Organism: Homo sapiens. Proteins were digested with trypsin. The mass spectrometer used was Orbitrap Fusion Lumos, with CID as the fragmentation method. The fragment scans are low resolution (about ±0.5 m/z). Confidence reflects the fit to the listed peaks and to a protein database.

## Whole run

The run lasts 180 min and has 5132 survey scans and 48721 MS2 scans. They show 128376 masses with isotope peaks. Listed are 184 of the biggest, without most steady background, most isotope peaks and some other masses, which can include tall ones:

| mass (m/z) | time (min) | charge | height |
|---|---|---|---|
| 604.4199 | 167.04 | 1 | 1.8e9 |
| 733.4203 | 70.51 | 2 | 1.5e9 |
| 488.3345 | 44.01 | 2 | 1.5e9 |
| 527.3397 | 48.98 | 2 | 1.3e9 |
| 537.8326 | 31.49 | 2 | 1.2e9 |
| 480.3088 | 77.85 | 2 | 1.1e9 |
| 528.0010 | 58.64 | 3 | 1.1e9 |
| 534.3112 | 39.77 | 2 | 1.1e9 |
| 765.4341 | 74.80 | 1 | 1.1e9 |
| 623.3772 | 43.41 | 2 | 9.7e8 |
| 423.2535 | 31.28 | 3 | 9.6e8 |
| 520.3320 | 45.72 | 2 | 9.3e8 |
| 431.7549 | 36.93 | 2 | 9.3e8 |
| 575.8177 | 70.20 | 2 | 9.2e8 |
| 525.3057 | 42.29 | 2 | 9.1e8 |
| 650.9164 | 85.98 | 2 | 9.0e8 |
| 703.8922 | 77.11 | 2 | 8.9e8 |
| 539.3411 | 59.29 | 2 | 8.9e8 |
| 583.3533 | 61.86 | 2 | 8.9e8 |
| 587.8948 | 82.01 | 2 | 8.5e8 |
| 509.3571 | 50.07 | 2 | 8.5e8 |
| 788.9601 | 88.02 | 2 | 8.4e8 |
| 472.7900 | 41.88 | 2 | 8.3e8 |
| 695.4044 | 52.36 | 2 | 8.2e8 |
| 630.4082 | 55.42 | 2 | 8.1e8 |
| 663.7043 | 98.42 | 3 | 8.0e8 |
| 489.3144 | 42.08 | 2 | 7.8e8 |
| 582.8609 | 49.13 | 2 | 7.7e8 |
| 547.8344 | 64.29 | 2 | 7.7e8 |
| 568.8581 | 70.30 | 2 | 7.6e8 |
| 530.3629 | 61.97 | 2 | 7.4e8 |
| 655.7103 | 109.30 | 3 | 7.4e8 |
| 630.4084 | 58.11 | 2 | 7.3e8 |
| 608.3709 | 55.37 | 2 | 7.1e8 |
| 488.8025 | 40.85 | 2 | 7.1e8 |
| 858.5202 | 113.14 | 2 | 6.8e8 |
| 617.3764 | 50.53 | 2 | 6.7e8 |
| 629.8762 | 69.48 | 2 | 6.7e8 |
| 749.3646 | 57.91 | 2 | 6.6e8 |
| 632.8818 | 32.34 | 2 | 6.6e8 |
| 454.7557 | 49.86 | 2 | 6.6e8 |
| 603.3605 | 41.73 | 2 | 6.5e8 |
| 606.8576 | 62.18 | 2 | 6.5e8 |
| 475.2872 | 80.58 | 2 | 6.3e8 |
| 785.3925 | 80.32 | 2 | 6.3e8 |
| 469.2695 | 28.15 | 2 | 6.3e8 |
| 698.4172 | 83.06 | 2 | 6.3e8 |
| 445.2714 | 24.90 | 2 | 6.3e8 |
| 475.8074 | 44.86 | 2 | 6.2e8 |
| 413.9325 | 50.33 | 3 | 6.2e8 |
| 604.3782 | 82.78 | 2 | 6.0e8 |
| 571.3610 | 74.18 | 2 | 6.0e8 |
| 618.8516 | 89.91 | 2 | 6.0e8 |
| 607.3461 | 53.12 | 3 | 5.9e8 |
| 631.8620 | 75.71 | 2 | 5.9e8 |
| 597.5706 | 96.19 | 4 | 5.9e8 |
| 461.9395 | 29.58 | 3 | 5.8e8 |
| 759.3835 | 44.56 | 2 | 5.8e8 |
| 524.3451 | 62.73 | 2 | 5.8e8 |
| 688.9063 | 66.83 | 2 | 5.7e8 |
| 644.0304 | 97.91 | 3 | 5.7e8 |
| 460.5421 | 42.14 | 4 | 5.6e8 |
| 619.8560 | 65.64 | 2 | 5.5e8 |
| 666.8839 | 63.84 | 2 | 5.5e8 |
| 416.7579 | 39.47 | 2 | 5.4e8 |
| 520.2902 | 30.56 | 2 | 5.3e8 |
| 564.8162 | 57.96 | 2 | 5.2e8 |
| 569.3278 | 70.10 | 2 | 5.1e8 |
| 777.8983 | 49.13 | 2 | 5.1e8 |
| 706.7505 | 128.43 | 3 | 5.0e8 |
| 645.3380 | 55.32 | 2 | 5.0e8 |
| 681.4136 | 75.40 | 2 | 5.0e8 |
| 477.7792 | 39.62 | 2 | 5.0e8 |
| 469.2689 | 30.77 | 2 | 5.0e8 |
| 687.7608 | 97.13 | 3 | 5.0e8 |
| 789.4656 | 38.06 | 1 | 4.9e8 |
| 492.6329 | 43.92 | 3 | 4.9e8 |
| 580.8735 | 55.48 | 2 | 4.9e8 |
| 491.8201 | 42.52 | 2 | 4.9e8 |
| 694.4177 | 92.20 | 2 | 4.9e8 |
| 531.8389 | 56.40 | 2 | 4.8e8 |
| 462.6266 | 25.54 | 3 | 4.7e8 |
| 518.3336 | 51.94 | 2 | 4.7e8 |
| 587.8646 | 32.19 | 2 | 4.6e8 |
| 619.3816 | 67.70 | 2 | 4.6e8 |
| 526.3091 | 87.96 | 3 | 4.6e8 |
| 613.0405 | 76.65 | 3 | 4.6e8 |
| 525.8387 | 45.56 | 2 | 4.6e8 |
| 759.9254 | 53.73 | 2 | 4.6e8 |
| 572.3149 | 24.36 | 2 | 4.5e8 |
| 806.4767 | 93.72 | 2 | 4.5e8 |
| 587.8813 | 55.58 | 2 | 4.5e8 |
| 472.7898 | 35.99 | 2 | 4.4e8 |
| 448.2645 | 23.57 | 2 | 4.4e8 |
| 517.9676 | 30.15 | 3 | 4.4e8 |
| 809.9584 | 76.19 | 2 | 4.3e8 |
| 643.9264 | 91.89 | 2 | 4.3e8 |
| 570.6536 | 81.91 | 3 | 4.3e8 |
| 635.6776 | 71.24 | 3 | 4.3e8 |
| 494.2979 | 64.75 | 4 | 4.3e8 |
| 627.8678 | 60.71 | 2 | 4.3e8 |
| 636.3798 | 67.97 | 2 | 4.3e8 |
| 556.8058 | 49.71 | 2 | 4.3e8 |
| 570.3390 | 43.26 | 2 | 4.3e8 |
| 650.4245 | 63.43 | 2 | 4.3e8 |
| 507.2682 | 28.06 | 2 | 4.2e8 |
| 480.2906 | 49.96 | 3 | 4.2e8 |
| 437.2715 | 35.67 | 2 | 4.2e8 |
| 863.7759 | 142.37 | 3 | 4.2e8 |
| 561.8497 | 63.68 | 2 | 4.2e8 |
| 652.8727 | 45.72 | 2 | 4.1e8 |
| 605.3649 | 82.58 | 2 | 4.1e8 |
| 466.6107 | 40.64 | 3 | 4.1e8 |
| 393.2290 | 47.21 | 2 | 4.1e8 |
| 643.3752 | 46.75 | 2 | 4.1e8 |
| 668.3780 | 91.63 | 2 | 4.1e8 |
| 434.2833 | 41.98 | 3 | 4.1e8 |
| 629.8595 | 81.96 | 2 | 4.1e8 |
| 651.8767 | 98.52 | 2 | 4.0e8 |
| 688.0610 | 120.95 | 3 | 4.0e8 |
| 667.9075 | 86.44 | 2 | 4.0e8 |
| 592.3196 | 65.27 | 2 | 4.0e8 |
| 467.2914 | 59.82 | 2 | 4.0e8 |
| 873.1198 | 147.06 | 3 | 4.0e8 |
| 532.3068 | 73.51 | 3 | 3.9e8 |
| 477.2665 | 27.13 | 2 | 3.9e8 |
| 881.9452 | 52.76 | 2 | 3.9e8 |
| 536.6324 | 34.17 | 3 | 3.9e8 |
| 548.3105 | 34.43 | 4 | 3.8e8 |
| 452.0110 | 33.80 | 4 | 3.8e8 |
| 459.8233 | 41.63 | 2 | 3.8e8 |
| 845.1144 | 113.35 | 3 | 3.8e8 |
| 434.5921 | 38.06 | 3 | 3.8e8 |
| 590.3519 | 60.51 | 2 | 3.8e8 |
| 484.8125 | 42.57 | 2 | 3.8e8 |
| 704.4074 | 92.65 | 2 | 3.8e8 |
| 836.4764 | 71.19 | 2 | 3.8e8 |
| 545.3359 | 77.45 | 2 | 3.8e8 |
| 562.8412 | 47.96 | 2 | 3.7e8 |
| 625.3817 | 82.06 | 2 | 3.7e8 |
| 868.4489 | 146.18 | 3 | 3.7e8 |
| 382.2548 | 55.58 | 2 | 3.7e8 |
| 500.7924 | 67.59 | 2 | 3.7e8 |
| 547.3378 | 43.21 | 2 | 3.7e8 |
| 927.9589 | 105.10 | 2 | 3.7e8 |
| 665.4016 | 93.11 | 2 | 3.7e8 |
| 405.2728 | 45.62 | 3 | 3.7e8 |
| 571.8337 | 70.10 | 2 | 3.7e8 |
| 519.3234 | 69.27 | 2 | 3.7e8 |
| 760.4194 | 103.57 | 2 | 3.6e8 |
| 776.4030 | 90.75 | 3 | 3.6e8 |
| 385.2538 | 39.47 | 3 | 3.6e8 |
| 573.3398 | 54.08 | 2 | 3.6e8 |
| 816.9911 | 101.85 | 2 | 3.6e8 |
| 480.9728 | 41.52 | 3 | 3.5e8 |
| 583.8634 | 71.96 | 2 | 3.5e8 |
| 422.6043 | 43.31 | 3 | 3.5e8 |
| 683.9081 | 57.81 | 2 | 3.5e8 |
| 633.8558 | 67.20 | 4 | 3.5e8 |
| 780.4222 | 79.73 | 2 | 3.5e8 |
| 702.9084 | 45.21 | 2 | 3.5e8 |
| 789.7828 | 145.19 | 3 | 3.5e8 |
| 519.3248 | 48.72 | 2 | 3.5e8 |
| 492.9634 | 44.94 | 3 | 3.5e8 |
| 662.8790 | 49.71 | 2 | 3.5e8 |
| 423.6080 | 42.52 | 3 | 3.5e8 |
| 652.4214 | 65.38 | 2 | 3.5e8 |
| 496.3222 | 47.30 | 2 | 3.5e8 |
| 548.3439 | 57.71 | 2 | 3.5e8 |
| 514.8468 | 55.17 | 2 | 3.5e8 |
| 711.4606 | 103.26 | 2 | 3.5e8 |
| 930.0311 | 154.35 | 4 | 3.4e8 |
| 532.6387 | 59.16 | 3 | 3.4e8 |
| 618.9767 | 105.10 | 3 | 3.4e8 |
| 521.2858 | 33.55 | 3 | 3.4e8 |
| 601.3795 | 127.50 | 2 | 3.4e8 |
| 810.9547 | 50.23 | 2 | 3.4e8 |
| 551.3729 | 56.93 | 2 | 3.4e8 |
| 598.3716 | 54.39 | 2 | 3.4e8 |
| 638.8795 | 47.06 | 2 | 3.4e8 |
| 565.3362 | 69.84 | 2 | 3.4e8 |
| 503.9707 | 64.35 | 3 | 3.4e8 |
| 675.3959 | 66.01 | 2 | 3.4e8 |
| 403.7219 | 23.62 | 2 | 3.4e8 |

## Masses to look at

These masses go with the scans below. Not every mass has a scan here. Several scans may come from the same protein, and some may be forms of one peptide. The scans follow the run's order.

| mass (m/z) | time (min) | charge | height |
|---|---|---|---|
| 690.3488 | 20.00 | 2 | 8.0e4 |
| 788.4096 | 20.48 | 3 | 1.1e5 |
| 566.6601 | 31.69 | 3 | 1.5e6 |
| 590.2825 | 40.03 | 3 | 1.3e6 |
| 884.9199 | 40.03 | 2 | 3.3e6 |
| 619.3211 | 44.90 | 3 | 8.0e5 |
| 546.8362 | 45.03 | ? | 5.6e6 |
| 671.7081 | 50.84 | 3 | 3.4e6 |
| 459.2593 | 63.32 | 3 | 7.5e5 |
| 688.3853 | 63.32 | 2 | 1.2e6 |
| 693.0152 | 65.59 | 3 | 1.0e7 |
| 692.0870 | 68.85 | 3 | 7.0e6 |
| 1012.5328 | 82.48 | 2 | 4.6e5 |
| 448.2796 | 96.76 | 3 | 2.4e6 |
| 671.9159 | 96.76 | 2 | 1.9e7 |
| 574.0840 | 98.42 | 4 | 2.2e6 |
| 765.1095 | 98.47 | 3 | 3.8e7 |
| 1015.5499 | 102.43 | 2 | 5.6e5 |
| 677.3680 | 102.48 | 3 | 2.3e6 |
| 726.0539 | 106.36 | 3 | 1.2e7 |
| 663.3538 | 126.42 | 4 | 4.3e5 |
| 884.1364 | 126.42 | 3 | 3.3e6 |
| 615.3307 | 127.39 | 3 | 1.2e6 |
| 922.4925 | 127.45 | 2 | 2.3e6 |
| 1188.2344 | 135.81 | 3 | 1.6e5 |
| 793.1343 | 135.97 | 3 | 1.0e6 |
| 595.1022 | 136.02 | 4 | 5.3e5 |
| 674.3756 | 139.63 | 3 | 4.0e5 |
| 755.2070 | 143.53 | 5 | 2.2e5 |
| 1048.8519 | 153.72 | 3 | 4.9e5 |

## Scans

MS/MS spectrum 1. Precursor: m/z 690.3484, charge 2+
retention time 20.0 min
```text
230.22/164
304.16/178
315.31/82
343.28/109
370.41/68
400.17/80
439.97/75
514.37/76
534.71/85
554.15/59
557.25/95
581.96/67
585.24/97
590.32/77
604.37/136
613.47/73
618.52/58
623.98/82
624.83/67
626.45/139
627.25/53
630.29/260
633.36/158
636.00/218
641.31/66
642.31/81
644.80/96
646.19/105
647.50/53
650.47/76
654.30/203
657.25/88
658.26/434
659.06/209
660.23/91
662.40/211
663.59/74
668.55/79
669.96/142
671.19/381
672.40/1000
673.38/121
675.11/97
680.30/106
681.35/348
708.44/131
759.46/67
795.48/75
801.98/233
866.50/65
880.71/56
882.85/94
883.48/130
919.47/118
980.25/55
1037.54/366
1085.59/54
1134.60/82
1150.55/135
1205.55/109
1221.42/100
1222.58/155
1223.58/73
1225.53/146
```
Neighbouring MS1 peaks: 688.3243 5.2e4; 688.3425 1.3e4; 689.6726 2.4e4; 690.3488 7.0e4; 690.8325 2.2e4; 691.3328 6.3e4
Identified fragments: b5 = 672.40, y10 = 1037.54, prec-H2O 2+ = 681.35, b5-H2O = 654.30, y6 = 708.44, b5 iso1 = 673.38, b7 = 919.47, b1 = 343.28, b10 = 1205.55, b4 = 585.24, a1 = 315.31, b9 = 1134.60, b2 = 400.17, b3 = 514.37, y7 = 795.48, b6 = 759.46, y8 = 866.50
Best candidate: [TMT6plex]-IGNASSC[Carbamidomethyl]SQAR
Probability: 99%
From: Mitochondrial protein C2orf69 (C2orf69, Q8N8R5)

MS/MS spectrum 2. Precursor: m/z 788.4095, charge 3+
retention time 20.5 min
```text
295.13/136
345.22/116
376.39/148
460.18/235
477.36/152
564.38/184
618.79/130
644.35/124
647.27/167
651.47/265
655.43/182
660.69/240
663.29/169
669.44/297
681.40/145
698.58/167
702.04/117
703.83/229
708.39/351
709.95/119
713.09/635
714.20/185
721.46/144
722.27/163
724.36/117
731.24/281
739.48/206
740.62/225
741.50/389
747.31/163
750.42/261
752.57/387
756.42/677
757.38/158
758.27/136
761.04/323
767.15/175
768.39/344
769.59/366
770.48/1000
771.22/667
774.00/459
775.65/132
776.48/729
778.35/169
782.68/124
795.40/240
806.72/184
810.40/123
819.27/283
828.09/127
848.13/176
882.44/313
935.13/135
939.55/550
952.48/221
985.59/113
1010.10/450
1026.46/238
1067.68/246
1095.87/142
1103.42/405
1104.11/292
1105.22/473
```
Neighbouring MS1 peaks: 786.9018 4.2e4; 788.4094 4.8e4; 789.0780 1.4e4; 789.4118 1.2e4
Identified fragments: b10 2+ = 713.09, y8 = 939.55, y15 2+ = 774.00, y17 2+ = 1010.10, b11 2+ = 741.50, y5 = 708.39, y7 = 882.44, b9 2+ = 669.44, y4 or y12 2+ = 651.47, y6 = 795.40, y9 = 1026.46, b2 = 460.18, y16 2+ = 952.48, y3 or y10 2+ = 564.38, b14-H2O 2+ = 848.13, y2 = 477.36, y1 = 376.39, b16-H2O 2+ = 935.13, b8 2+ = 618.79, prec-H2O 3+ = 782.68, y13 2+ = 702.04, b1 = 345.22, b17-H2O 2+ = 985.59
Best candidate: [TMT6plex]-DDK[TMT6plex]GSTSSTSGSSGSSTK[TMT6plex]
Probability: 99%
From: SAFB-like transcription modulator (SLTM, Q9NWH9)

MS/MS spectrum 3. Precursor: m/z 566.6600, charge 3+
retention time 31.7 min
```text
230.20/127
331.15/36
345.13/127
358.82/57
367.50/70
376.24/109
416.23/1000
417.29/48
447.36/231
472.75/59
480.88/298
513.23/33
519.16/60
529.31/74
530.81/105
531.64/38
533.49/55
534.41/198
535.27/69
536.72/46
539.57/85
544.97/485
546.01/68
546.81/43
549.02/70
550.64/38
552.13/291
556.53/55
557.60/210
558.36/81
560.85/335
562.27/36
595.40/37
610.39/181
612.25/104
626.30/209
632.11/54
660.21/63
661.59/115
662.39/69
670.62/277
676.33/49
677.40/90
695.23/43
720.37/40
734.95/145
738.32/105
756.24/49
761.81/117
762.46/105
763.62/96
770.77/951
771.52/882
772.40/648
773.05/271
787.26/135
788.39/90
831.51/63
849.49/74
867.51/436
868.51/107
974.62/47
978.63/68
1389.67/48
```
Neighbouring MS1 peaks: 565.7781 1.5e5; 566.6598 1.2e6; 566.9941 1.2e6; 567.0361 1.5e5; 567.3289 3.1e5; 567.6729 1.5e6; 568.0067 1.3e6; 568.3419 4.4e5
Identified fragments: b3 2+ = 416.23, b5 2+ = 544.97, y5 = 867.51, prec-H2O 3+ = 560.85, b4 2+ = 480.88, y7 2+ = 670.62, y2 = 447.36, b6 2+ = 626.30, y3 = 610.39, y7-H2O 2+ or b7 2+ = 661.59, y1 = 376.24, y5 iso1 = 868.51, y4 = 738.32, y5-H2O = 849.49, b3 = 831.51, b2 2+ = 358.82, a1 = 331.15
Best candidate: [TMT6plex]-EK[TMT6plex]DEQYAK[TMT6plex]
Probability: 99%
From: Kinesin-like protein KIF16B (KIF16B, Q96L93)

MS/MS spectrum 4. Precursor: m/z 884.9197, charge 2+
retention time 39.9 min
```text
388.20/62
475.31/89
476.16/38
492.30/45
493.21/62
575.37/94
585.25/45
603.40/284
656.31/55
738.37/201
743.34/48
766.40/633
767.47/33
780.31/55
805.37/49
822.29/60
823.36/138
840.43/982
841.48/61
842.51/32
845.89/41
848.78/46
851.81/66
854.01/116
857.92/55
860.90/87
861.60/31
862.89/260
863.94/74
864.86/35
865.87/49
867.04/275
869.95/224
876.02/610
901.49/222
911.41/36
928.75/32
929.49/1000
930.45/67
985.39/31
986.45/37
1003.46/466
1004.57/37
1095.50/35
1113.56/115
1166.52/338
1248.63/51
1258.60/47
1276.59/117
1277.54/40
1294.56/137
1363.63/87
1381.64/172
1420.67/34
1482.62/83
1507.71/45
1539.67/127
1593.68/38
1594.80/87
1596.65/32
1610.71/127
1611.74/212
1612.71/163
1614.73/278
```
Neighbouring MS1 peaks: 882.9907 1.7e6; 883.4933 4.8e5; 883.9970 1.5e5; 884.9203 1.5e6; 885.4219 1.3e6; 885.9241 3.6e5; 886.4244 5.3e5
Identified fragments: b6 = 929.49, y8 = 840.43, b5 = 766.40, prec-H2O 2+ = 876.02, y9 = 1003.46, y10 = 1166.52, b4 = 603.40, a6 = 901.49, a5 = 738.37, y12 = 1381.64, y8-NH3 = 823.36, y11 = 1294.56, b9 = 1276.59, b8 = 1113.56, a4 = 575.37, b3 = 475.31, b10 = 1363.63, b13 = 1594.80, y13 = 1482.62, b6 iso1 = 930.45, y5 = 493.21, y8 iso1 = 841.48, y6 = 656.31, a9 = 1248.63, y7 = 743.34, b9-H2O = 1258.60, b4-H2O = 585.25, b12 = 1507.71, y9-NH3 = 986.45, y9 iso1 = 1004.57, b6-H2O = 911.41, b8-H2O = 1095.50, b11 = 1420.67, b5 iso1 = 767.47, y9-H2O = 985.39
Best candidate: [TMT6plex]-GTSQYYPSYSGSSR
Probability: 99%
From: Transcription factor E2-alpha (TCF3, P15923)

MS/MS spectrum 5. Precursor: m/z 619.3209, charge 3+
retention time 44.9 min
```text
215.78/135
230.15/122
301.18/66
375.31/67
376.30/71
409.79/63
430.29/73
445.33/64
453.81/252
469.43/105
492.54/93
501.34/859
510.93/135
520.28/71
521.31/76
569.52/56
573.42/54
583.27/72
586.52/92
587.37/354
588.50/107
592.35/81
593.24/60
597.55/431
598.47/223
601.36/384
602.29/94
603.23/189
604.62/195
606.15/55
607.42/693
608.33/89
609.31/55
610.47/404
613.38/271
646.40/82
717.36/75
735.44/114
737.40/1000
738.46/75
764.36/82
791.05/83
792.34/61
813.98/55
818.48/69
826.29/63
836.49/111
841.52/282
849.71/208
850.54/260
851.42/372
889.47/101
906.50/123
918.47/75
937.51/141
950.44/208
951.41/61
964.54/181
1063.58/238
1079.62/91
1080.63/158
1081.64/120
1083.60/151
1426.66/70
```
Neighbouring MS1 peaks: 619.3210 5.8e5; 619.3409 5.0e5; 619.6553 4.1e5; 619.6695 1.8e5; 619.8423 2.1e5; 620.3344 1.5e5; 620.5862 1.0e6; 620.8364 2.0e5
Identified fragments: b3 = 607.42, b12 2+ = 841.52, prec-H2O 3+ = 613.38, y7 2+ = 453.81, b6 = 950.44, y3 2+ = 215.78, y8 2+ = 510.93, y7 = 906.50, b4 = 735.44, b5 = 836.49, y7-NH3 = 889.47, b2 = 492.54, b3 iso1 = 608.33, y5 = 646.40, y12 2+ = 764.36, b4-H2O = 717.36, y3 = 430.29, b10 = 1426.66, b5-H2O = 818.48, a1 = 301.18, b6 iso1 = 951.41, y6-NH3 = 792.34, b8 2+ = 606.15
Best candidate: [TMT6plex]-VYDQTNPYTDVRR
Probability: 99%
From: Ubiquitin carboxyl-terminal hydrolase 24 (USP24, Q9UPU5)

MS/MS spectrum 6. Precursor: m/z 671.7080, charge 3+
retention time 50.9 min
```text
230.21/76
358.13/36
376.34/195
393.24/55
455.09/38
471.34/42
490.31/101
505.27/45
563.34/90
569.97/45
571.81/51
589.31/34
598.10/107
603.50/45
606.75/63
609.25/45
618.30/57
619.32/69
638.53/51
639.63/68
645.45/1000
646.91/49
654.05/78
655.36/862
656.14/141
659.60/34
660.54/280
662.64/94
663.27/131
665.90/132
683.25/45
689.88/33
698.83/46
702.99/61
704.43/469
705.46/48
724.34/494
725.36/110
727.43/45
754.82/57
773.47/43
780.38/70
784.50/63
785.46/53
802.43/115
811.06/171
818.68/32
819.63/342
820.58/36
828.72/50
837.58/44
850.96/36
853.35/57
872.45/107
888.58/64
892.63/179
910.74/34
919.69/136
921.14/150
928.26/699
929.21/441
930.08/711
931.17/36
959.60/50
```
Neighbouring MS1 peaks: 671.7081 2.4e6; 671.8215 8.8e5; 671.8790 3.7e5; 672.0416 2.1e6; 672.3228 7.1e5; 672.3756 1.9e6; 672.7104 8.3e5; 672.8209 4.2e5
Identified fragments: y7 2+ = 645.45, b7 2+ = 655.36, b4 = 724.34, y4 = 704.43, b10 2+ or y5 = 819.63, y1 = 376.34, prec-H2O 3+ = 665.90, b4 iso1 = 725.36, b6 2+ = 598.10, y8 2+ = 702.99, b1 = 393.24, y4 iso1 = 705.46, y2 = 505.27, b3 = 609.25, b5 = 837.58
Best candidate: [TMT6plex]-YSEDLK[TMT6plex]DAQEK[TMT6plex]
Probability: 99%
From: Isoform 2 of Tropomyosin alpha-4 chain (TPM4, P67936-2)

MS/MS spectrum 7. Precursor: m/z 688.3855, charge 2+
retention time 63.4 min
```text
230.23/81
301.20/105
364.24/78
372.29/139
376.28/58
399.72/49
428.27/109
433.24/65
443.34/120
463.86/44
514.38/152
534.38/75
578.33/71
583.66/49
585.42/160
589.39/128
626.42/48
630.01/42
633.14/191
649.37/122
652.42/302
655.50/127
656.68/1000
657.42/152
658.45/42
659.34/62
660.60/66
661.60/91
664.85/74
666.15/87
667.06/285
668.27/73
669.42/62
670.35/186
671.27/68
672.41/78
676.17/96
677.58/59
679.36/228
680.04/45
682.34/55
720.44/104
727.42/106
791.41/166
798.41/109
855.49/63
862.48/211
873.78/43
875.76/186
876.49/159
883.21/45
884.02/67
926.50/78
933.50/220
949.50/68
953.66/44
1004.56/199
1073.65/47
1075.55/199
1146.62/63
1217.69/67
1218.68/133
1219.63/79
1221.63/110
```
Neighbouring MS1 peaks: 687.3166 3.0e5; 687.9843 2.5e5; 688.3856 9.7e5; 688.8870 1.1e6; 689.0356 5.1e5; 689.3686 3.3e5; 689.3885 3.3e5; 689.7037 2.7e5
Identified fragments: prec-H2O 2+ = 679.36, y11 = 933.50, y10 = 862.48, y13 = 1075.55, y12 = 1004.56, y9 = 791.41, b5 = 585.42, b4 = 514.38, b2 = 372.29, y7 = 649.37, b3 = 443.34, b8 = 798.41, b7 = 727.42, b1 = 301.20, y8 = 720.44, b10 = 926.50, y6 = 578.33, y4-NH3 = 433.24, b9 = 855.49, b11 = 1073.65
Best candidate: [TMT6plex]-AAAAAAAAGAFAGR
Probability: 99%
From: Solute carrier family 15 member 4 (SLC15A4, Q8N697)

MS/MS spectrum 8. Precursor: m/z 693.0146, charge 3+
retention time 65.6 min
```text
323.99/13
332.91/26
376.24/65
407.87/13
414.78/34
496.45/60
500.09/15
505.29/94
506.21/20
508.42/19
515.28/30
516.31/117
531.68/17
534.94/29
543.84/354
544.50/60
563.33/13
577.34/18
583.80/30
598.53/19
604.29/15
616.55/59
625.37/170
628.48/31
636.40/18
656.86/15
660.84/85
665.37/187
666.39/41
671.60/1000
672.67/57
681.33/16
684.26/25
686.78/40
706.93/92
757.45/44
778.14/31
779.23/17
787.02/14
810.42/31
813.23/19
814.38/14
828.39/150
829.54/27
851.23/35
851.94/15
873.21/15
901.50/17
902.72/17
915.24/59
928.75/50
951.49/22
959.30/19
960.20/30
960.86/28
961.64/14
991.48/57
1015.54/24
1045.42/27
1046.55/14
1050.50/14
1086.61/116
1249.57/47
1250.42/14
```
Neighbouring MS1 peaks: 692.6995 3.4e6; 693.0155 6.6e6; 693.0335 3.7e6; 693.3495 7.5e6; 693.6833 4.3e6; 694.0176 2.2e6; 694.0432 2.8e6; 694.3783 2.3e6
Identified fragments: b9 2+ = 543.84, y3 = 665.37, b10 2+ = 625.37, y4 = 828.39, b9 = 1086.61, y2 = 505.29, b11 2+ = 706.93, y9 2+ = 660.84, y1 = 376.24, y5 2+ = 496.45, y5 = 991.48, b10 = 1249.57, b5 = 757.45, y3 iso1 = 666.39, y4 2+ = 414.78, y4-H2O = 810.42, b4 = 628.48, b3 = 515.28, b9-H2O 2+ = 534.94, y4 iso1 = 829.54, y6-NH3 = 1045.42, b8 = 1015.54, y2 iso1 = 506.21, b7 = 901.50, b10 iso1 = 1250.42, y6-NH3 iso1 = 1046.55
Best candidate: [TMT6plex]-GEVLEGSNAYYC[Carbamidomethyl]EK[TMT6plex]
Probability: 99%
From: Ubiquitin carboxyl-terminal hydrolase 24 (USP24, Q9UPU5)

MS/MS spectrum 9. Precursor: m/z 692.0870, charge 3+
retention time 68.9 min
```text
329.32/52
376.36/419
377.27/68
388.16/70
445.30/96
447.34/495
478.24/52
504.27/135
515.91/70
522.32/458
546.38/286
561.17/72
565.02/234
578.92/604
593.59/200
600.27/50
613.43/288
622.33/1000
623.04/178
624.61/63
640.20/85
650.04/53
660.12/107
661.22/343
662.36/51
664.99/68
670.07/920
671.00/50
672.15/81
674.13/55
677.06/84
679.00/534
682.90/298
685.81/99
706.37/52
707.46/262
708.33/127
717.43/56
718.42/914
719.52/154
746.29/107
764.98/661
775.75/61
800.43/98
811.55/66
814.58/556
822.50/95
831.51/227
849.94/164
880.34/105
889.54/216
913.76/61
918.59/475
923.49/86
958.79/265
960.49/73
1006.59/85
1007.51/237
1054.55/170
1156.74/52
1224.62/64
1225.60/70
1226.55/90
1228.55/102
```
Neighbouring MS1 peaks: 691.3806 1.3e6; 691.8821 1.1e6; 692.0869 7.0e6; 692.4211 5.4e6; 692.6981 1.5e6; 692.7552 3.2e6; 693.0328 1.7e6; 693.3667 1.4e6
Identified fragments: b8 2+ = 622.33, b9-H2O 2+ = 670.07, y5 = 718.42, b11 2+ = 764.98, b7 2+ = 578.92, b12 2+ = 814.58, b9 2+ = 679.00, y2 = 447.34, y7 = 918.59, b6 2+ = 522.32, y1 = 376.36, y4 = 661.22, b8-H2O 2+ = 613.43, y3 = 546.38, b10 2+ = 707.46, y6 = 831.51, b4 = 889.54, y10 2+ = 593.59, b13 2+ = 849.94, y5 iso1 = 719.52, b4 2+ = 445.30, b3 2+ = 388.16, y1 iso1 = 377.27, b7 = 1156.74, y4 iso1 = 662.36
Best candidate: [TMT6plex]-K[TMT6plex]STNPGISIGDVAK[TMT6plex]
Probability: 99%
From: High mobility group protein B3 (HMGB3, O15347)

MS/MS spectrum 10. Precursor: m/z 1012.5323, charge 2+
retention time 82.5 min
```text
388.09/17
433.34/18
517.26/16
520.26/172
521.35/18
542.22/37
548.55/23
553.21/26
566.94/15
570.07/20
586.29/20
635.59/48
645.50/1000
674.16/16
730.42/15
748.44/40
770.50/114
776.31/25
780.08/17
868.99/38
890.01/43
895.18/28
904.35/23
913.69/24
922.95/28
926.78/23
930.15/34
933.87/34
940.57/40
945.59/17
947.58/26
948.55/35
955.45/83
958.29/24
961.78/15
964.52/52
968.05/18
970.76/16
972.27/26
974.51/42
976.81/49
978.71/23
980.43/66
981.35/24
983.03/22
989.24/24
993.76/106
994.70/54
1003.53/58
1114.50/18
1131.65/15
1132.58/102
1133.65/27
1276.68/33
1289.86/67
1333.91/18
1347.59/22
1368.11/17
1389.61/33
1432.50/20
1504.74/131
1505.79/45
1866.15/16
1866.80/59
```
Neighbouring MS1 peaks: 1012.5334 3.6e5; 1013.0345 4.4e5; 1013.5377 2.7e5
Identified fragments: y8 2+ = 645.50, y3 = 520.26, b11 = 1504.74, y8 = 1289.86, prec-H2O 2+ = 1003.53, y4 = 635.59, y5 = 748.44, b9 = 1276.68, b10 = 1389.61, y2 = 433.34, y3 iso1 = 521.35, b3-H2O = 388.09
Best candidate: [Acetyl]-M[Oxidation]ESLTDPSK[TMT6plex]LDSGK[TMT6plex]
Probability: 90%
From: Putative heat shock protein HSP 90-alpha A4 (HSP90AA4P, Q58FG1)

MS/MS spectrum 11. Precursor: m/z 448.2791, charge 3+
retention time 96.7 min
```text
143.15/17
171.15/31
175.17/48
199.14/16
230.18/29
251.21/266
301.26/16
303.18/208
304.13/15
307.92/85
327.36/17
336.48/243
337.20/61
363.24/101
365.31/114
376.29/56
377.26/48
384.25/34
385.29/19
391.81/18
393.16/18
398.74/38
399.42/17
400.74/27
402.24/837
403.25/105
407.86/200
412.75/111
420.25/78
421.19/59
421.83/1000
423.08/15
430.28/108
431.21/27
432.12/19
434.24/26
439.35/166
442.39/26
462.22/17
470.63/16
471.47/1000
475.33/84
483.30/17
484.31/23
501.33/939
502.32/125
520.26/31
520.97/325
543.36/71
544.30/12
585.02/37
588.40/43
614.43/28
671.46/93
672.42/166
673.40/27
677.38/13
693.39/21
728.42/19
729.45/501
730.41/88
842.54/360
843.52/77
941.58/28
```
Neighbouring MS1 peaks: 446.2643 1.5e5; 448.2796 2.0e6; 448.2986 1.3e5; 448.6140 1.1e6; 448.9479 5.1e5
Identified fragments: b6 2+ = 421.83, b7 2+ = 471.47, y4 = 501.33, y3 = 402.24, b5 = 729.45, b6 = 842.54, b8 2+ = 520.97, y4 2+ = 251.21, y6 2+ = 336.48, y2 = 303.18, b4 = 672.42, y4 iso1 = 502.32, b5 2+ = 365.31, b6-H2O 2+ = 412.75, b2 = 430.28, y3 iso1 = 403.25, y6 = 671.46, b5 iso1 = 730.41, y5 2+ = 307.92, b6 iso1 = 843.52, b3 = 543.36, y1 = 175.17, b9 2+ = 585.02, y3-H2O = 384.25, b7 = 941.58, y5 = 614.43, y7 2+ = 400.74, b2 iso1 = 431.21, b4 iso1 = 673.40, y4-NH3 = 484.31, b3 iso1 = 544.30
Best candidate: [TMT6plex]-LSLEGIVVQR
Probability: 99%
From: General transcription factor IIF subunit 2 (GTF2F2, P13984)

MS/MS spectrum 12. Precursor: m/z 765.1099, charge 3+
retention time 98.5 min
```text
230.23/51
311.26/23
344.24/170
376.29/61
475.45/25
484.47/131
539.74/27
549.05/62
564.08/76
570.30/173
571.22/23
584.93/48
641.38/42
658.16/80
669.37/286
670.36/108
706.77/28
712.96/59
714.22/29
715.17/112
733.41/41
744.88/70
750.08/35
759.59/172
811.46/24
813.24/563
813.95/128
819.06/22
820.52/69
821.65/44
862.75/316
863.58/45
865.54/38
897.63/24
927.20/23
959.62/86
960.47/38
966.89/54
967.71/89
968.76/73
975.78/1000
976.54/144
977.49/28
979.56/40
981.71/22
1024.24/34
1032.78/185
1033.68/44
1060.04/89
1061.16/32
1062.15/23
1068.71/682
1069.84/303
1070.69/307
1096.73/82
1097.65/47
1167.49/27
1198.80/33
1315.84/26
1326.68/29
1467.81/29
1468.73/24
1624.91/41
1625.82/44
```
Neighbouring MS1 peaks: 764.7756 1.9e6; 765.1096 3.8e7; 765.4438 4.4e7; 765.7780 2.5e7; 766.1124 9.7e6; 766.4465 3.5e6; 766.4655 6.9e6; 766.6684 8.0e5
Identified fragments: y13 2+ = 975.78, y10 2+ = 813.24, y11 2+ = 862.75, b4 = 669.37, b3 = 570.30, b1 = 344.24, y4 2+ = 484.47, y8 2+ = 715.17, b4 iso1 = 670.36, y4 = 967.71, b13 2+ = 959.62, y5 = 1096.73, y7 2+ = 658.16, y3 = 820.52, y5 2+ = 549.05, y1 = 376.29, y5 iso1 = 1097.65, y3 iso1 = 821.65, y10 iso1 = 1625.82, a4 = 641.38, y10 = 1624.91, y2 = 733.41, b7 = 979.56, b6 = 865.54, b10 = 1326.68, y12 2+ = 927.20, b3 iso1 = 571.22
Best candidate: [TMT6plex]-NPEVPVNFAEFSK[TMT6plex]K[TMT6plex]
Probability: 99%
From: High mobility group protein B3 (HMGB3, O15347)

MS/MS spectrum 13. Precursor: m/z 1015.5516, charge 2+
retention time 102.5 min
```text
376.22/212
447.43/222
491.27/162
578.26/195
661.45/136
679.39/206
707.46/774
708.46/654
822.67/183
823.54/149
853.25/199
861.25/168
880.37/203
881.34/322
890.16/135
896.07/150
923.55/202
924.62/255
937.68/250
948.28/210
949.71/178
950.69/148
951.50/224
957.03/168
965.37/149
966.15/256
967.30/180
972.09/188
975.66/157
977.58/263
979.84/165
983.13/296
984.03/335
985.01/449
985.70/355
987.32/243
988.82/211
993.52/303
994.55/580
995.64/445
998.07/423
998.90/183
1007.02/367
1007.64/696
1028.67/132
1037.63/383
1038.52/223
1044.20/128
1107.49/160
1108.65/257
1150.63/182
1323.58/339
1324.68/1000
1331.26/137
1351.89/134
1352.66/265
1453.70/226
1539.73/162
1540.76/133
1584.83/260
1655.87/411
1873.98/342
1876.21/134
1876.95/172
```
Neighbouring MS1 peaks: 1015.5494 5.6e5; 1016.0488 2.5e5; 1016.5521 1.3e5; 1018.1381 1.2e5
Identified fragments: y4 = 707.46, y7 = 1037.63, prec-H2O 2+ = 1007.02, b10 = 1323.58, b7 = 993.52, b11-NH3 = 1453.70, y7 iso1 = 1038.52, y2 = 447.43, y1 = 376.22, b4 = 679.39, b6 = 880.37, y6 = 923.55, b3 = 578.26, y5 = 822.67, y8 = 1150.63, y12 = 1539.73, b2 = 491.27, b8 = 1107.49, b7-H2O = 975.66, b4-H2O = 661.45, y10 = 1351.89, y12 iso1 = 1540.76
Best candidate: [TMT6plex]-NFSTSNLNTDFLAK[TMT6plex]
Probability: 99%
From: Mdm2-binding protein (MTBP, Q96DY7)

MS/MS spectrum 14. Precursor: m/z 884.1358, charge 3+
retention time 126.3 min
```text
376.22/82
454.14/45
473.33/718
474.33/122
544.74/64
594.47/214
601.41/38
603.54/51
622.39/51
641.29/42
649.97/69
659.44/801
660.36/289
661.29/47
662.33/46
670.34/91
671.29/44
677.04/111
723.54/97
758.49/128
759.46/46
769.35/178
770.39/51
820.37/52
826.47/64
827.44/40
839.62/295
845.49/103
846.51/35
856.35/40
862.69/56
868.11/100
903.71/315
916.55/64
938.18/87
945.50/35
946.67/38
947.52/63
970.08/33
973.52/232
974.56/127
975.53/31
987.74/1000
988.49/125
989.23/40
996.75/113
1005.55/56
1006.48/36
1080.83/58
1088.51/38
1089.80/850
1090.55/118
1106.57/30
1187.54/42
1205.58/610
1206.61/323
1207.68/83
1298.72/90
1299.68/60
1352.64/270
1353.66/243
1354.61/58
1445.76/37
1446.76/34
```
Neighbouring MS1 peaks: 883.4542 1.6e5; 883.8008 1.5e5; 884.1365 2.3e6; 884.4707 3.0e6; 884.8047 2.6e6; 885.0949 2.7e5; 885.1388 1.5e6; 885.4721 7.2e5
Identified fragments: b19-H2O 2+ = 987.74, b20 2+ = 1089.80, y3 = 659.44, y2 = 473.33, b11 = 1205.58, b11 iso1 = 1206.61, b17 2+ = 903.71, b15 2+ = 839.62, y3 iso1 = 660.36, b12 = 1352.64, b12 iso1 = 1353.66, y7 = 973.52, b11-H2O 2+ = 594.47, y4 = 758.49, y7 iso1 = 974.56, y2 iso1 = 474.33, b19 2+ = 996.75, b12 2+ = 677.04, y5 = 845.49, b16 2+ = 868.11, y11 2+ = 723.54, y10 = 1298.72, b18-H2O 2+ = 938.18, y1 = 376.22, y10 2+ = 649.97, y6 = 916.55, y10 iso1 = 1299.68, b9 = 1005.55, b6 = 820.37, b11 2+ = 603.54, b4 = 662.33, y4 iso1 = 759.46, b11-H2O = 1187.54, b10-H2O = 1088.51, y9 2+ = 601.41, y11 = 1445.76, b9 iso1 = 1006.48, y5 iso1 = 846.51, y11 iso1 = 1446.76, b10 = 1106.57
Best candidate: [TMT6plex]-MSDVSAGGATVFPEVGASVWPK[TMT6plex]
Probability: 99%
From: Prolyl 4-hydroxylase subunit alpha-1 (P4HA1, P13674)

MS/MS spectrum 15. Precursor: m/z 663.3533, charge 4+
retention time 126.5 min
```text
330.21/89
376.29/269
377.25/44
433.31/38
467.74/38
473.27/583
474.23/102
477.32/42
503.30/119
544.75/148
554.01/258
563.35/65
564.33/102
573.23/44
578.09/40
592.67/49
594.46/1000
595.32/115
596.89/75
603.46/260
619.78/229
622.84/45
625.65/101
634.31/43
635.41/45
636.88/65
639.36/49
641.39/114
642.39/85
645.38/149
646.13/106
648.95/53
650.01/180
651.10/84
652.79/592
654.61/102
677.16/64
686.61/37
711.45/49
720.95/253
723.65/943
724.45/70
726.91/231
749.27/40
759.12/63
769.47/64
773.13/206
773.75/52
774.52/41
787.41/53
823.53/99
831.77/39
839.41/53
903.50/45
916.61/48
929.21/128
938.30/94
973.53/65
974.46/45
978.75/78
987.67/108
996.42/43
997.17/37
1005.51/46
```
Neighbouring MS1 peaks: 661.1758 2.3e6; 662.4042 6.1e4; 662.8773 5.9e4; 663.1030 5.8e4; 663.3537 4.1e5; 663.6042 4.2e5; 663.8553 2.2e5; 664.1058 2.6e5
The same neutral mass as scan 14, in a different charge state and at about the same time. Shared peaks include that scan's b9, b11 2+, b17 2+, y1, y2, y7, y10 2+ and y11 2+.
Identified fragments: b11-H2O 2+ = 594.46, y11 2+ = 723.65, y2 = 473.27, y1 = 376.29, b11 2+ = 603.46, y12 2+ = 773.13, y10 2+ = 650.01, y3-H2O = 641.39, b19-H2O 2+ or b9-H2O = 987.67, y2 iso1 = 474.23, y13 2+ = 823.53, y3 2+ = 330.21, b3 = 563.35, y7 = 973.53, b9 = 1005.51, y7 iso1 = 974.46, b17 2+ = 903.50, y1 iso1 = 377.25, b5 = 749.27
Best candidate: [TMT6plex]-MSDVSAGGATVFPEVGASVWPK[TMT6plex]
Probability: 99%
From: Prolyl 4-hydroxylase subunit alpha-1 (P4HA1, P13674)

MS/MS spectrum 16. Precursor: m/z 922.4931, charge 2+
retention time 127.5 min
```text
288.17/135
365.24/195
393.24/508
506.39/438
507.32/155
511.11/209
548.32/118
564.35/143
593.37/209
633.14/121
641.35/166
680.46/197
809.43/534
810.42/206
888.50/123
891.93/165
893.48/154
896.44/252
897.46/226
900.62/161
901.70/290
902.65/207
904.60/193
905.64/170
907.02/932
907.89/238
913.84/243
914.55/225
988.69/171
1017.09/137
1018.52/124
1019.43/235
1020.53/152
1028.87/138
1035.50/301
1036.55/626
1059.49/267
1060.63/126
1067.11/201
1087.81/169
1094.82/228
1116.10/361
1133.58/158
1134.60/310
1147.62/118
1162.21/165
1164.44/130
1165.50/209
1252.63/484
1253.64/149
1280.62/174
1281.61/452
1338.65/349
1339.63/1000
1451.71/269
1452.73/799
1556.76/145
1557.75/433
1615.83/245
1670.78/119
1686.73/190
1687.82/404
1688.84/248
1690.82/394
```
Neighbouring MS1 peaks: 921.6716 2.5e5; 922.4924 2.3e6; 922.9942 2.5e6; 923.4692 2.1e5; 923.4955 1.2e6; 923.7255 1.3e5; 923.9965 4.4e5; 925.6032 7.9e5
Identified fragments: b5 = 809.43, b1 = 393.24, b2 = 506.39, y11 = 1338.65, y8 = 1035.50, y12 = 1451.71, b3 = 593.37, b5 iso1 = 810.42, b4 = 680.46, a1 = 365.24, b9 = 1280.62, b8 = 1133.58, b2 iso1 = 507.32, b7 = 1020.53, b11 = 1556.76, y4 = 564.35, y2 = 288.17, y8-NH3 = 1018.52, y9-NH3 = 1147.62
Best candidate: [TMT6plex]-YLSSENPLFFELR
Probability: 99%
From: Zinc finger protein 654 (ZNF654, Q8IZM8)

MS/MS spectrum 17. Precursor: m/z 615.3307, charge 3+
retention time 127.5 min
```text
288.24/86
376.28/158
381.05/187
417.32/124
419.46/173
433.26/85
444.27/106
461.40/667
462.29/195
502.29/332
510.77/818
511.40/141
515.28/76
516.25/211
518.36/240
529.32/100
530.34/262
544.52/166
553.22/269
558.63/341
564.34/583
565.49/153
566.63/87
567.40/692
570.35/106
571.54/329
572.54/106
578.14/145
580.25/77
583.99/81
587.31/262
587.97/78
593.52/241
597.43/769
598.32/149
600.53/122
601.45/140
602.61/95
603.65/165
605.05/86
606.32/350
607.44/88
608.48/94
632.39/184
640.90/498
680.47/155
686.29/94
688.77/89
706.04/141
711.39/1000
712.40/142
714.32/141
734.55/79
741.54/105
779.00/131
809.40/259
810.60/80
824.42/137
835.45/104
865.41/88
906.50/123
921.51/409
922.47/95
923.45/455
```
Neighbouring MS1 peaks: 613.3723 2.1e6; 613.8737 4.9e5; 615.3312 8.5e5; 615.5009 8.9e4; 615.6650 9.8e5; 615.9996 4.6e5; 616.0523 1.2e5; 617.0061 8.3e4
The same neutral mass as scan 16, in a different charge state and at about the same time. Shared peaks include scan 16's b4, b5, y2 and y4.
Identified fragments: y5 = 711.39, b7 2+ = 510.77, b8 2+ = 567.40, y7 2+ = 461.40, y4 = 564.34, b9 2+ = 640.90, b6 = 923.45, y7 = 921.51, b5 = 809.40, y8 2+ = 518.36, b4 = 680.47, y4 iso1 = 565.49, y5 iso1 = 712.40, b10 2+ = 714.32, y6 = 824.42, b11 2+ = 779.00, y3 = 417.32, b12 2+ = 835.45, y7 iso1 = 922.47, y2 = 288.24
Best candidate: [TMT6plex]-YLSSENPLFFELR
Probability: 99%
From: Zinc finger protein 654 (ZNF654, Q8IZM8)

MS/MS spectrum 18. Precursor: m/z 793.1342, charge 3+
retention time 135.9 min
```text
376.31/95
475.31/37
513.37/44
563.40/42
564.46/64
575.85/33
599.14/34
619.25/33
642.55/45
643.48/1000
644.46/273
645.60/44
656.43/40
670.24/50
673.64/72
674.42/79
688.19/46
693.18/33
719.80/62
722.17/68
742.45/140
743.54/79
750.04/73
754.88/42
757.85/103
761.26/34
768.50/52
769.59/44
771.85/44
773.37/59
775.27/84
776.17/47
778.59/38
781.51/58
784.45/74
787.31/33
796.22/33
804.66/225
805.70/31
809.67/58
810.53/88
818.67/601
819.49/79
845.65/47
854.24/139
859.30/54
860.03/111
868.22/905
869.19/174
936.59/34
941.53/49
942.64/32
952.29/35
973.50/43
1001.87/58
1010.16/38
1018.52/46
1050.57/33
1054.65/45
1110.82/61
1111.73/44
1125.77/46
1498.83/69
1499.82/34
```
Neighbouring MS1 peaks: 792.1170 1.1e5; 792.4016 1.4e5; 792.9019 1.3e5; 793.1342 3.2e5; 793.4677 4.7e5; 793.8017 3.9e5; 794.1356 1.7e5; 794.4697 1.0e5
Identified fragments: y4 = 643.48, b15 2+ = 868.22, b14 2+ = 818.67, y4 iso1 = 644.46, y5 = 742.45, y1 = 376.31, b6 = 810.53, y5 iso1 = 743.54, y13 2+ = 784.45, b13 2+ = 750.04, b13 = 1498.83, b7 = 941.53, b9 = 1125.77, b8 = 1054.65, b3 = 513.37, b9 2+ = 563.40, y2 = 475.31, b13 iso1 = 1499.82, y7 = 936.59, y8 = 1050.57, b7 iso1 = 942.64
Best candidate: [TMT6plex]-LGISPLMLAAMNGHVPAVK[TMT6plex]
Probability: 99%
From: Ankyrin repeat and KH domain-containing protein 1 (ANKHD1, Q8IWZ3)

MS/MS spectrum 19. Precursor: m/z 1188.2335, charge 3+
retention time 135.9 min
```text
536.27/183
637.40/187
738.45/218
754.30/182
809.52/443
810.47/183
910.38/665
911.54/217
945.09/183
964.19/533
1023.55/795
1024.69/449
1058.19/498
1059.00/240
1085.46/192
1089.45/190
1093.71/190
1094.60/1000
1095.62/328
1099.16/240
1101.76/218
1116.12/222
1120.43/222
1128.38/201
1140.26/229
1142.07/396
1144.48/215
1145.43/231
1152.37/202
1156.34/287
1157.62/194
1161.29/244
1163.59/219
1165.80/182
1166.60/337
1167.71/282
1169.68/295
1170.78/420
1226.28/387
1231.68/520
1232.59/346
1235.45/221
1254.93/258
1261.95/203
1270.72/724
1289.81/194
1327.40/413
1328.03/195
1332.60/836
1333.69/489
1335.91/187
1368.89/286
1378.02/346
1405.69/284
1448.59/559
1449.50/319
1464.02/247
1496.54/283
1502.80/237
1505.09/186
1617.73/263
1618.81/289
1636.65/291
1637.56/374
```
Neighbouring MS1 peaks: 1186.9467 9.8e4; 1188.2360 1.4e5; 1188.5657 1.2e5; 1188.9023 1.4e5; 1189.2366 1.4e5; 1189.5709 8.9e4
Identified fragments: y10 = 1094.60, y12 = 1332.60, y9 = 1023.55, b22 2+ = 1270.72, y8 = 910.38, b11 = 1448.59, y18 2+ = 964.19, y11 = 1231.68, y20 2+ = 1058.19, y12 iso1 = 1333.69, y9 iso1 = 1024.69, y7 or y15 2+ = 809.52, b23 2+ = 1327.40, b21-H2O 2+ = 1226.28, b24 2+ = 1378.02, y10 iso1 = 1095.62, b11 iso1 = 1449.50, b13 = 1636.65, b24-H2O 2+ = 1368.89, y15 = 1617.73, b26 2+ = 1464.02, y14 = 1502.80, b8 = 1145.43, b21 2+ = 1235.45, y6 = 738.45, y8 iso1 = 911.54, y5 = 637.40, y4 = 536.27, b4 = 754.30
Best candidate: [TMT6plex]-METYC[Carbamidomethyl]SSGSTDTSPVIDAVTHALTATTPYTR
Probability: 99%
From: D-beta-hydroxybutyrate dehydrogenase, mitochondrial (BDH1, Q02338)

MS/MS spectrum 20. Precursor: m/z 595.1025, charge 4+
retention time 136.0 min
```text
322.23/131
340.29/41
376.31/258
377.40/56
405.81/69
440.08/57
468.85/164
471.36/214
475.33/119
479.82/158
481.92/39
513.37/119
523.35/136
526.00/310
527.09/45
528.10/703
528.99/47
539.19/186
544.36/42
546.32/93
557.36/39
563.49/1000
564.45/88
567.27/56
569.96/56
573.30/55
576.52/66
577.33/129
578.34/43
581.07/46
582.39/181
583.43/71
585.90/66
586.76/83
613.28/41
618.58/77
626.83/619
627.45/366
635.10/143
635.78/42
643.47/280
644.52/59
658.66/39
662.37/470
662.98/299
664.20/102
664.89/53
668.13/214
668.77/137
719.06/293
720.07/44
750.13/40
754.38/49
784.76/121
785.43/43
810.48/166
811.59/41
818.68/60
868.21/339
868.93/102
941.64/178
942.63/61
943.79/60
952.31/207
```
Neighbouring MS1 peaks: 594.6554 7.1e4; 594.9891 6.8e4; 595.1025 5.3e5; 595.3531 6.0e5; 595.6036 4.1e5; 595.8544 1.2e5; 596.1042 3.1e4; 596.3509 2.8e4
The same neutral mass as scan 18, in a different charge state and at about the same time. The peaks in common include scan 18's b9 2+, b13 2+, b14 2+, b15 2+, y1, y2, y4 and y13 2+.
Identified fragments: b9 2+ = 563.49, y10 2+ = 626.83, y11 2+ = 662.37, b15 2+ = 868.21, y8 2+ = 526.00, y12 2+ = 719.06, y4 = 643.47, y1 = 376.31, b17 2+ = 952.31, b7 = 941.64, b6 = 810.48, y7 2+ = 468.85, y12 3+ = 479.82, y4 2+ = 322.23, y13 2+ = 784.76, y2 = 475.33, b3 = 513.37, y3 = 546.32, b7 iso1 = 942.63, b14 2+ = 818.68, y4 iso1 = 644.52, y1 iso1 = 377.40, b6 iso1 = 811.59, b13 2+ = 750.13
Best candidate: [TMT6plex]-LGISPLMLAAMNGHVPAVK[TMT6plex]
Probability: 99%
From: Ankyrin repeat and KH domain-containing protein 1 (ANKHD1, Q8IWZ3)

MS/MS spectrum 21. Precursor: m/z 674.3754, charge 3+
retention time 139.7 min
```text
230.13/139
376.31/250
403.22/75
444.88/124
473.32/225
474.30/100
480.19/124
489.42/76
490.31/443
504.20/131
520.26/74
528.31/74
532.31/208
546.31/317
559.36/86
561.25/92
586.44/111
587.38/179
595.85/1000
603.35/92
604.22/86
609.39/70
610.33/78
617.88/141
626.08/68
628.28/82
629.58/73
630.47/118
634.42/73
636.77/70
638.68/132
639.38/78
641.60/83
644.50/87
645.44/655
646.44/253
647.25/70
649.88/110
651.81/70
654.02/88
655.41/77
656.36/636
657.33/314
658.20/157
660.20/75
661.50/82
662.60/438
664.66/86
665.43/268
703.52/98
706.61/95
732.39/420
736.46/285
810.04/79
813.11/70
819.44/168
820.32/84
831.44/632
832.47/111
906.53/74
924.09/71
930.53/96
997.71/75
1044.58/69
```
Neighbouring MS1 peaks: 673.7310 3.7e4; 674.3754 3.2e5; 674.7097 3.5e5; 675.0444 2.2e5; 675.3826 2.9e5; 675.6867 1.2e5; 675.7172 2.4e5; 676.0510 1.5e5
Identified fragments: b9 2+ = 595.85, y5 or b10 2+ = 645.44, y7 = 831.44, y6 = 732.39, b8 2+ = 546.31, b12-H2O 2+ = 736.46, y4 = 532.31, b5 = 819.44, y7 iso1 = 832.47, y8 = 930.53, b5 iso1 = 820.32, y5-NH3 = 628.28, b13 2+ = 810.04, y3 = 403.22, b6 = 906.53, b15 2+ = 924.09, y9 = 1044.58
Best candidate: [TMT6plex]-IAEYLSANVVSLEDLR
Probability: 99%
From: Mdm2-binding protein (MTBP, Q96DY7)

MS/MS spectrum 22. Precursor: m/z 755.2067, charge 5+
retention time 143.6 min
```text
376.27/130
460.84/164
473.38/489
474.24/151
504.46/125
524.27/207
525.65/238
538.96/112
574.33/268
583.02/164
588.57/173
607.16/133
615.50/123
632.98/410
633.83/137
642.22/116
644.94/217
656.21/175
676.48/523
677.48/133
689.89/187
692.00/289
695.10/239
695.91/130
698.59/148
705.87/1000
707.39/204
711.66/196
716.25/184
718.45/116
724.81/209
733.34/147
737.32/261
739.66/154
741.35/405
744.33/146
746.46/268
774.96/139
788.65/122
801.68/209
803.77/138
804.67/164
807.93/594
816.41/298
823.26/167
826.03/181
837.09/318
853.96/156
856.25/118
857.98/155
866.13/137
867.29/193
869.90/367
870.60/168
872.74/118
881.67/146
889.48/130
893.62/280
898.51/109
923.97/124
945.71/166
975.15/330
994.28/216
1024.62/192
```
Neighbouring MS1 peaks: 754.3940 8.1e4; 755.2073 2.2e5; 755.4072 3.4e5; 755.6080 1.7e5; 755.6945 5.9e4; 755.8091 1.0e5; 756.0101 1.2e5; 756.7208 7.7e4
Identified fragments: y19 3+ = 807.93, b13 2+ = 676.48, y2 = 473.38, b12 2+ = 632.98, y21 3+ = 869.90, y20 3+ = 837.09, b6 = 716.25, y4 = 945.71, y2 iso1 = 474.24, y1 = 376.27, b19 2+ = 898.51
Best candidate: [TMT6plex]-APGFGGFGSSAVSGGSTAAMITETIIETDK[TMT6plex]PK[TMT6plex]
Probability: 99%
From: Coatomer subunit delta (ARCN1, P48444)

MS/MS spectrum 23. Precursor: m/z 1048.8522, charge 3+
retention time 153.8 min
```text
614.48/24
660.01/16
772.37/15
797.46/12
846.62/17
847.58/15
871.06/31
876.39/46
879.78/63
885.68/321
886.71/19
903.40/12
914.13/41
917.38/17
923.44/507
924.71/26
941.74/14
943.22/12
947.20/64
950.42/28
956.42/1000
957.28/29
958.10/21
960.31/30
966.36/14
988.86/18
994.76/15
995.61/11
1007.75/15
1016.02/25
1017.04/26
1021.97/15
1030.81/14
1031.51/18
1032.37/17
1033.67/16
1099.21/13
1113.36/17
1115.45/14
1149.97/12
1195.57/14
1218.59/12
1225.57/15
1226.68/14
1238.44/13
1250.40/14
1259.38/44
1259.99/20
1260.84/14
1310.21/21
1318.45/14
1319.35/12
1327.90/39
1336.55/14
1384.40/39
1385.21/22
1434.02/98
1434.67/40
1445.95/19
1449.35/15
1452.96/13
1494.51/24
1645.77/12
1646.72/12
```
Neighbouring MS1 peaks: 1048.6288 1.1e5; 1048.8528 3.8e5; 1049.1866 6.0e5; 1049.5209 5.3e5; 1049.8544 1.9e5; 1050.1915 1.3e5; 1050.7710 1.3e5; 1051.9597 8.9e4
Identified fragments: no ion series assigned
Best candidate: none found

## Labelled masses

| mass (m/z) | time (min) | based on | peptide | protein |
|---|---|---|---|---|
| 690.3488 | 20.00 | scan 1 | [TMT6plex]-IGNASSC[Carbamidomethyl]SQAR | C2orf69 |
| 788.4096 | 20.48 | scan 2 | [TMT6plex]-DDK[TMT6plex]GSTSSTSGSSGSSTK[TMT6plex] | SLTM |
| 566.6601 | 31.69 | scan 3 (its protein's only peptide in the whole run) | [TMT6plex]-EK[TMT6plex]DEQYAK[TMT6plex] | KIF16B (rests on one peptide) |
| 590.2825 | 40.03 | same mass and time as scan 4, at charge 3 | [TMT6plex]-GTSQYYPSYSGSSR | TCF3 |
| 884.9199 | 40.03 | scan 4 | [TMT6plex]-GTSQYYPSYSGSSR | TCF3 |
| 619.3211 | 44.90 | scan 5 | [TMT6plex]-VYDQTNPYTDVRR | USP24 |
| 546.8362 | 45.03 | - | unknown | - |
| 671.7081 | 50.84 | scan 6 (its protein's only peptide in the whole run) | [TMT6plex]-YSEDLK[TMT6plex]DAQEK[TMT6plex] | TPM4 (rests on one peptide) |
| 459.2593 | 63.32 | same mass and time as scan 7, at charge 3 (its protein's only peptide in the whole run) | [TMT6plex]-AAAAAAAAGAFAGR | SLC15A4 (rests on one peptide) |
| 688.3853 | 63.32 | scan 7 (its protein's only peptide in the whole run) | [TMT6plex]-AAAAAAAAGAFAGR | SLC15A4 (rests on one peptide) |
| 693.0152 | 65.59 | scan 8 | [TMT6plex]-GEVLEGSNAYYC[Carbamidomethyl]EK[TMT6plex] | USP24 |
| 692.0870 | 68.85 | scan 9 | [TMT6plex]-K[TMT6plex]STNPGISIGDVAK[TMT6plex] | HMGB3 |
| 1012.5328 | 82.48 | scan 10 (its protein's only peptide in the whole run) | [Acetyl]-M[Oxidation]ESLTDPSK[TMT6plex]LDSGK[TMT6plex] | HSP90AA4P (rests on one peptide) |
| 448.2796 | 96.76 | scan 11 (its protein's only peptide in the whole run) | [TMT6plex]-LSLEGIVVQR | GTF2F2 (rests on one peptide) |
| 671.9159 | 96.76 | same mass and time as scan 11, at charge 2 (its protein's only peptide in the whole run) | [TMT6plex]-LSLEGIVVQR | GTF2F2 (rests on one peptide) |
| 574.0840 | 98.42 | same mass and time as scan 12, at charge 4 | [TMT6plex]-NPEVPVNFAEFSK[TMT6plex]K[TMT6plex] | HMGB3 |
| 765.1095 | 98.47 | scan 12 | [TMT6plex]-NPEVPVNFAEFSK[TMT6plex]K[TMT6plex] | HMGB3 |
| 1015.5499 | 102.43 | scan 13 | [TMT6plex]-NFSTSNLNTDFLAK[TMT6plex] | MTBP |
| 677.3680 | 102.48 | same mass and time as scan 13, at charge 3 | [TMT6plex]-NFSTSNLNTDFLAK[TMT6plex] | MTBP |
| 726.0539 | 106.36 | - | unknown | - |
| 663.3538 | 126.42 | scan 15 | [TMT6plex]-MSDVSAGGATVFPEVGASVWPK[TMT6plex] | P4HA1 |
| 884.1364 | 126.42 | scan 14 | [TMT6plex]-MSDVSAGGATVFPEVGASVWPK[TMT6plex] | P4HA1 |
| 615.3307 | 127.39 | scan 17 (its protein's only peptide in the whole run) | [TMT6plex]-YLSSENPLFFELR | ZNF654 (rests on one peptide) |
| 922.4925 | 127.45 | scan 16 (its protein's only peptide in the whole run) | [TMT6plex]-YLSSENPLFFELR | ZNF654 (rests on one peptide) |
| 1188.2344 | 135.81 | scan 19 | [TMT6plex]-METYC[Carbamidomethyl]SSGSTDTSPVIDAVTHALTATTPYTR | BDH1 |
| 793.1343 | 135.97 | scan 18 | [TMT6plex]-LGISPLMLAAMNGHVPAVK[TMT6plex] | ANKHD1 |
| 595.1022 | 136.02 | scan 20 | [TMT6plex]-LGISPLMLAAMNGHVPAVK[TMT6plex] | ANKHD1 |
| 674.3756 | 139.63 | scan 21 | [TMT6plex]-IAEYLSANVVSLEDLR | MTBP |
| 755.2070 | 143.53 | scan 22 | [TMT6plex]-APGFGGFGSSAVSGGSTAAMITETIIETDK[TMT6plex]PK[TMT6plex] | ARCN1 |
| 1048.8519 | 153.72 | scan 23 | unknown | - |

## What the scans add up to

- Scans 5 and 8: 2 peptides of Ubiquitin carboxyl-terminal hydrolase 24 (USP24, Q9UPU5). These scans cover residues 1848-1861 and 2017-2029 of its 2620 residues.
- Scans 9 and 12: 2 peptides of High mobility group protein B3 (HMGB3, O15347). These scans cover residues 31-44 and 112-125 of its 200 residues.
- Scans 13 and 21: 2 peptides of Mdm2-binding protein (MTBP, Q96DY7). These scans cover residues 215-230 and 268-281 of its 904 residues.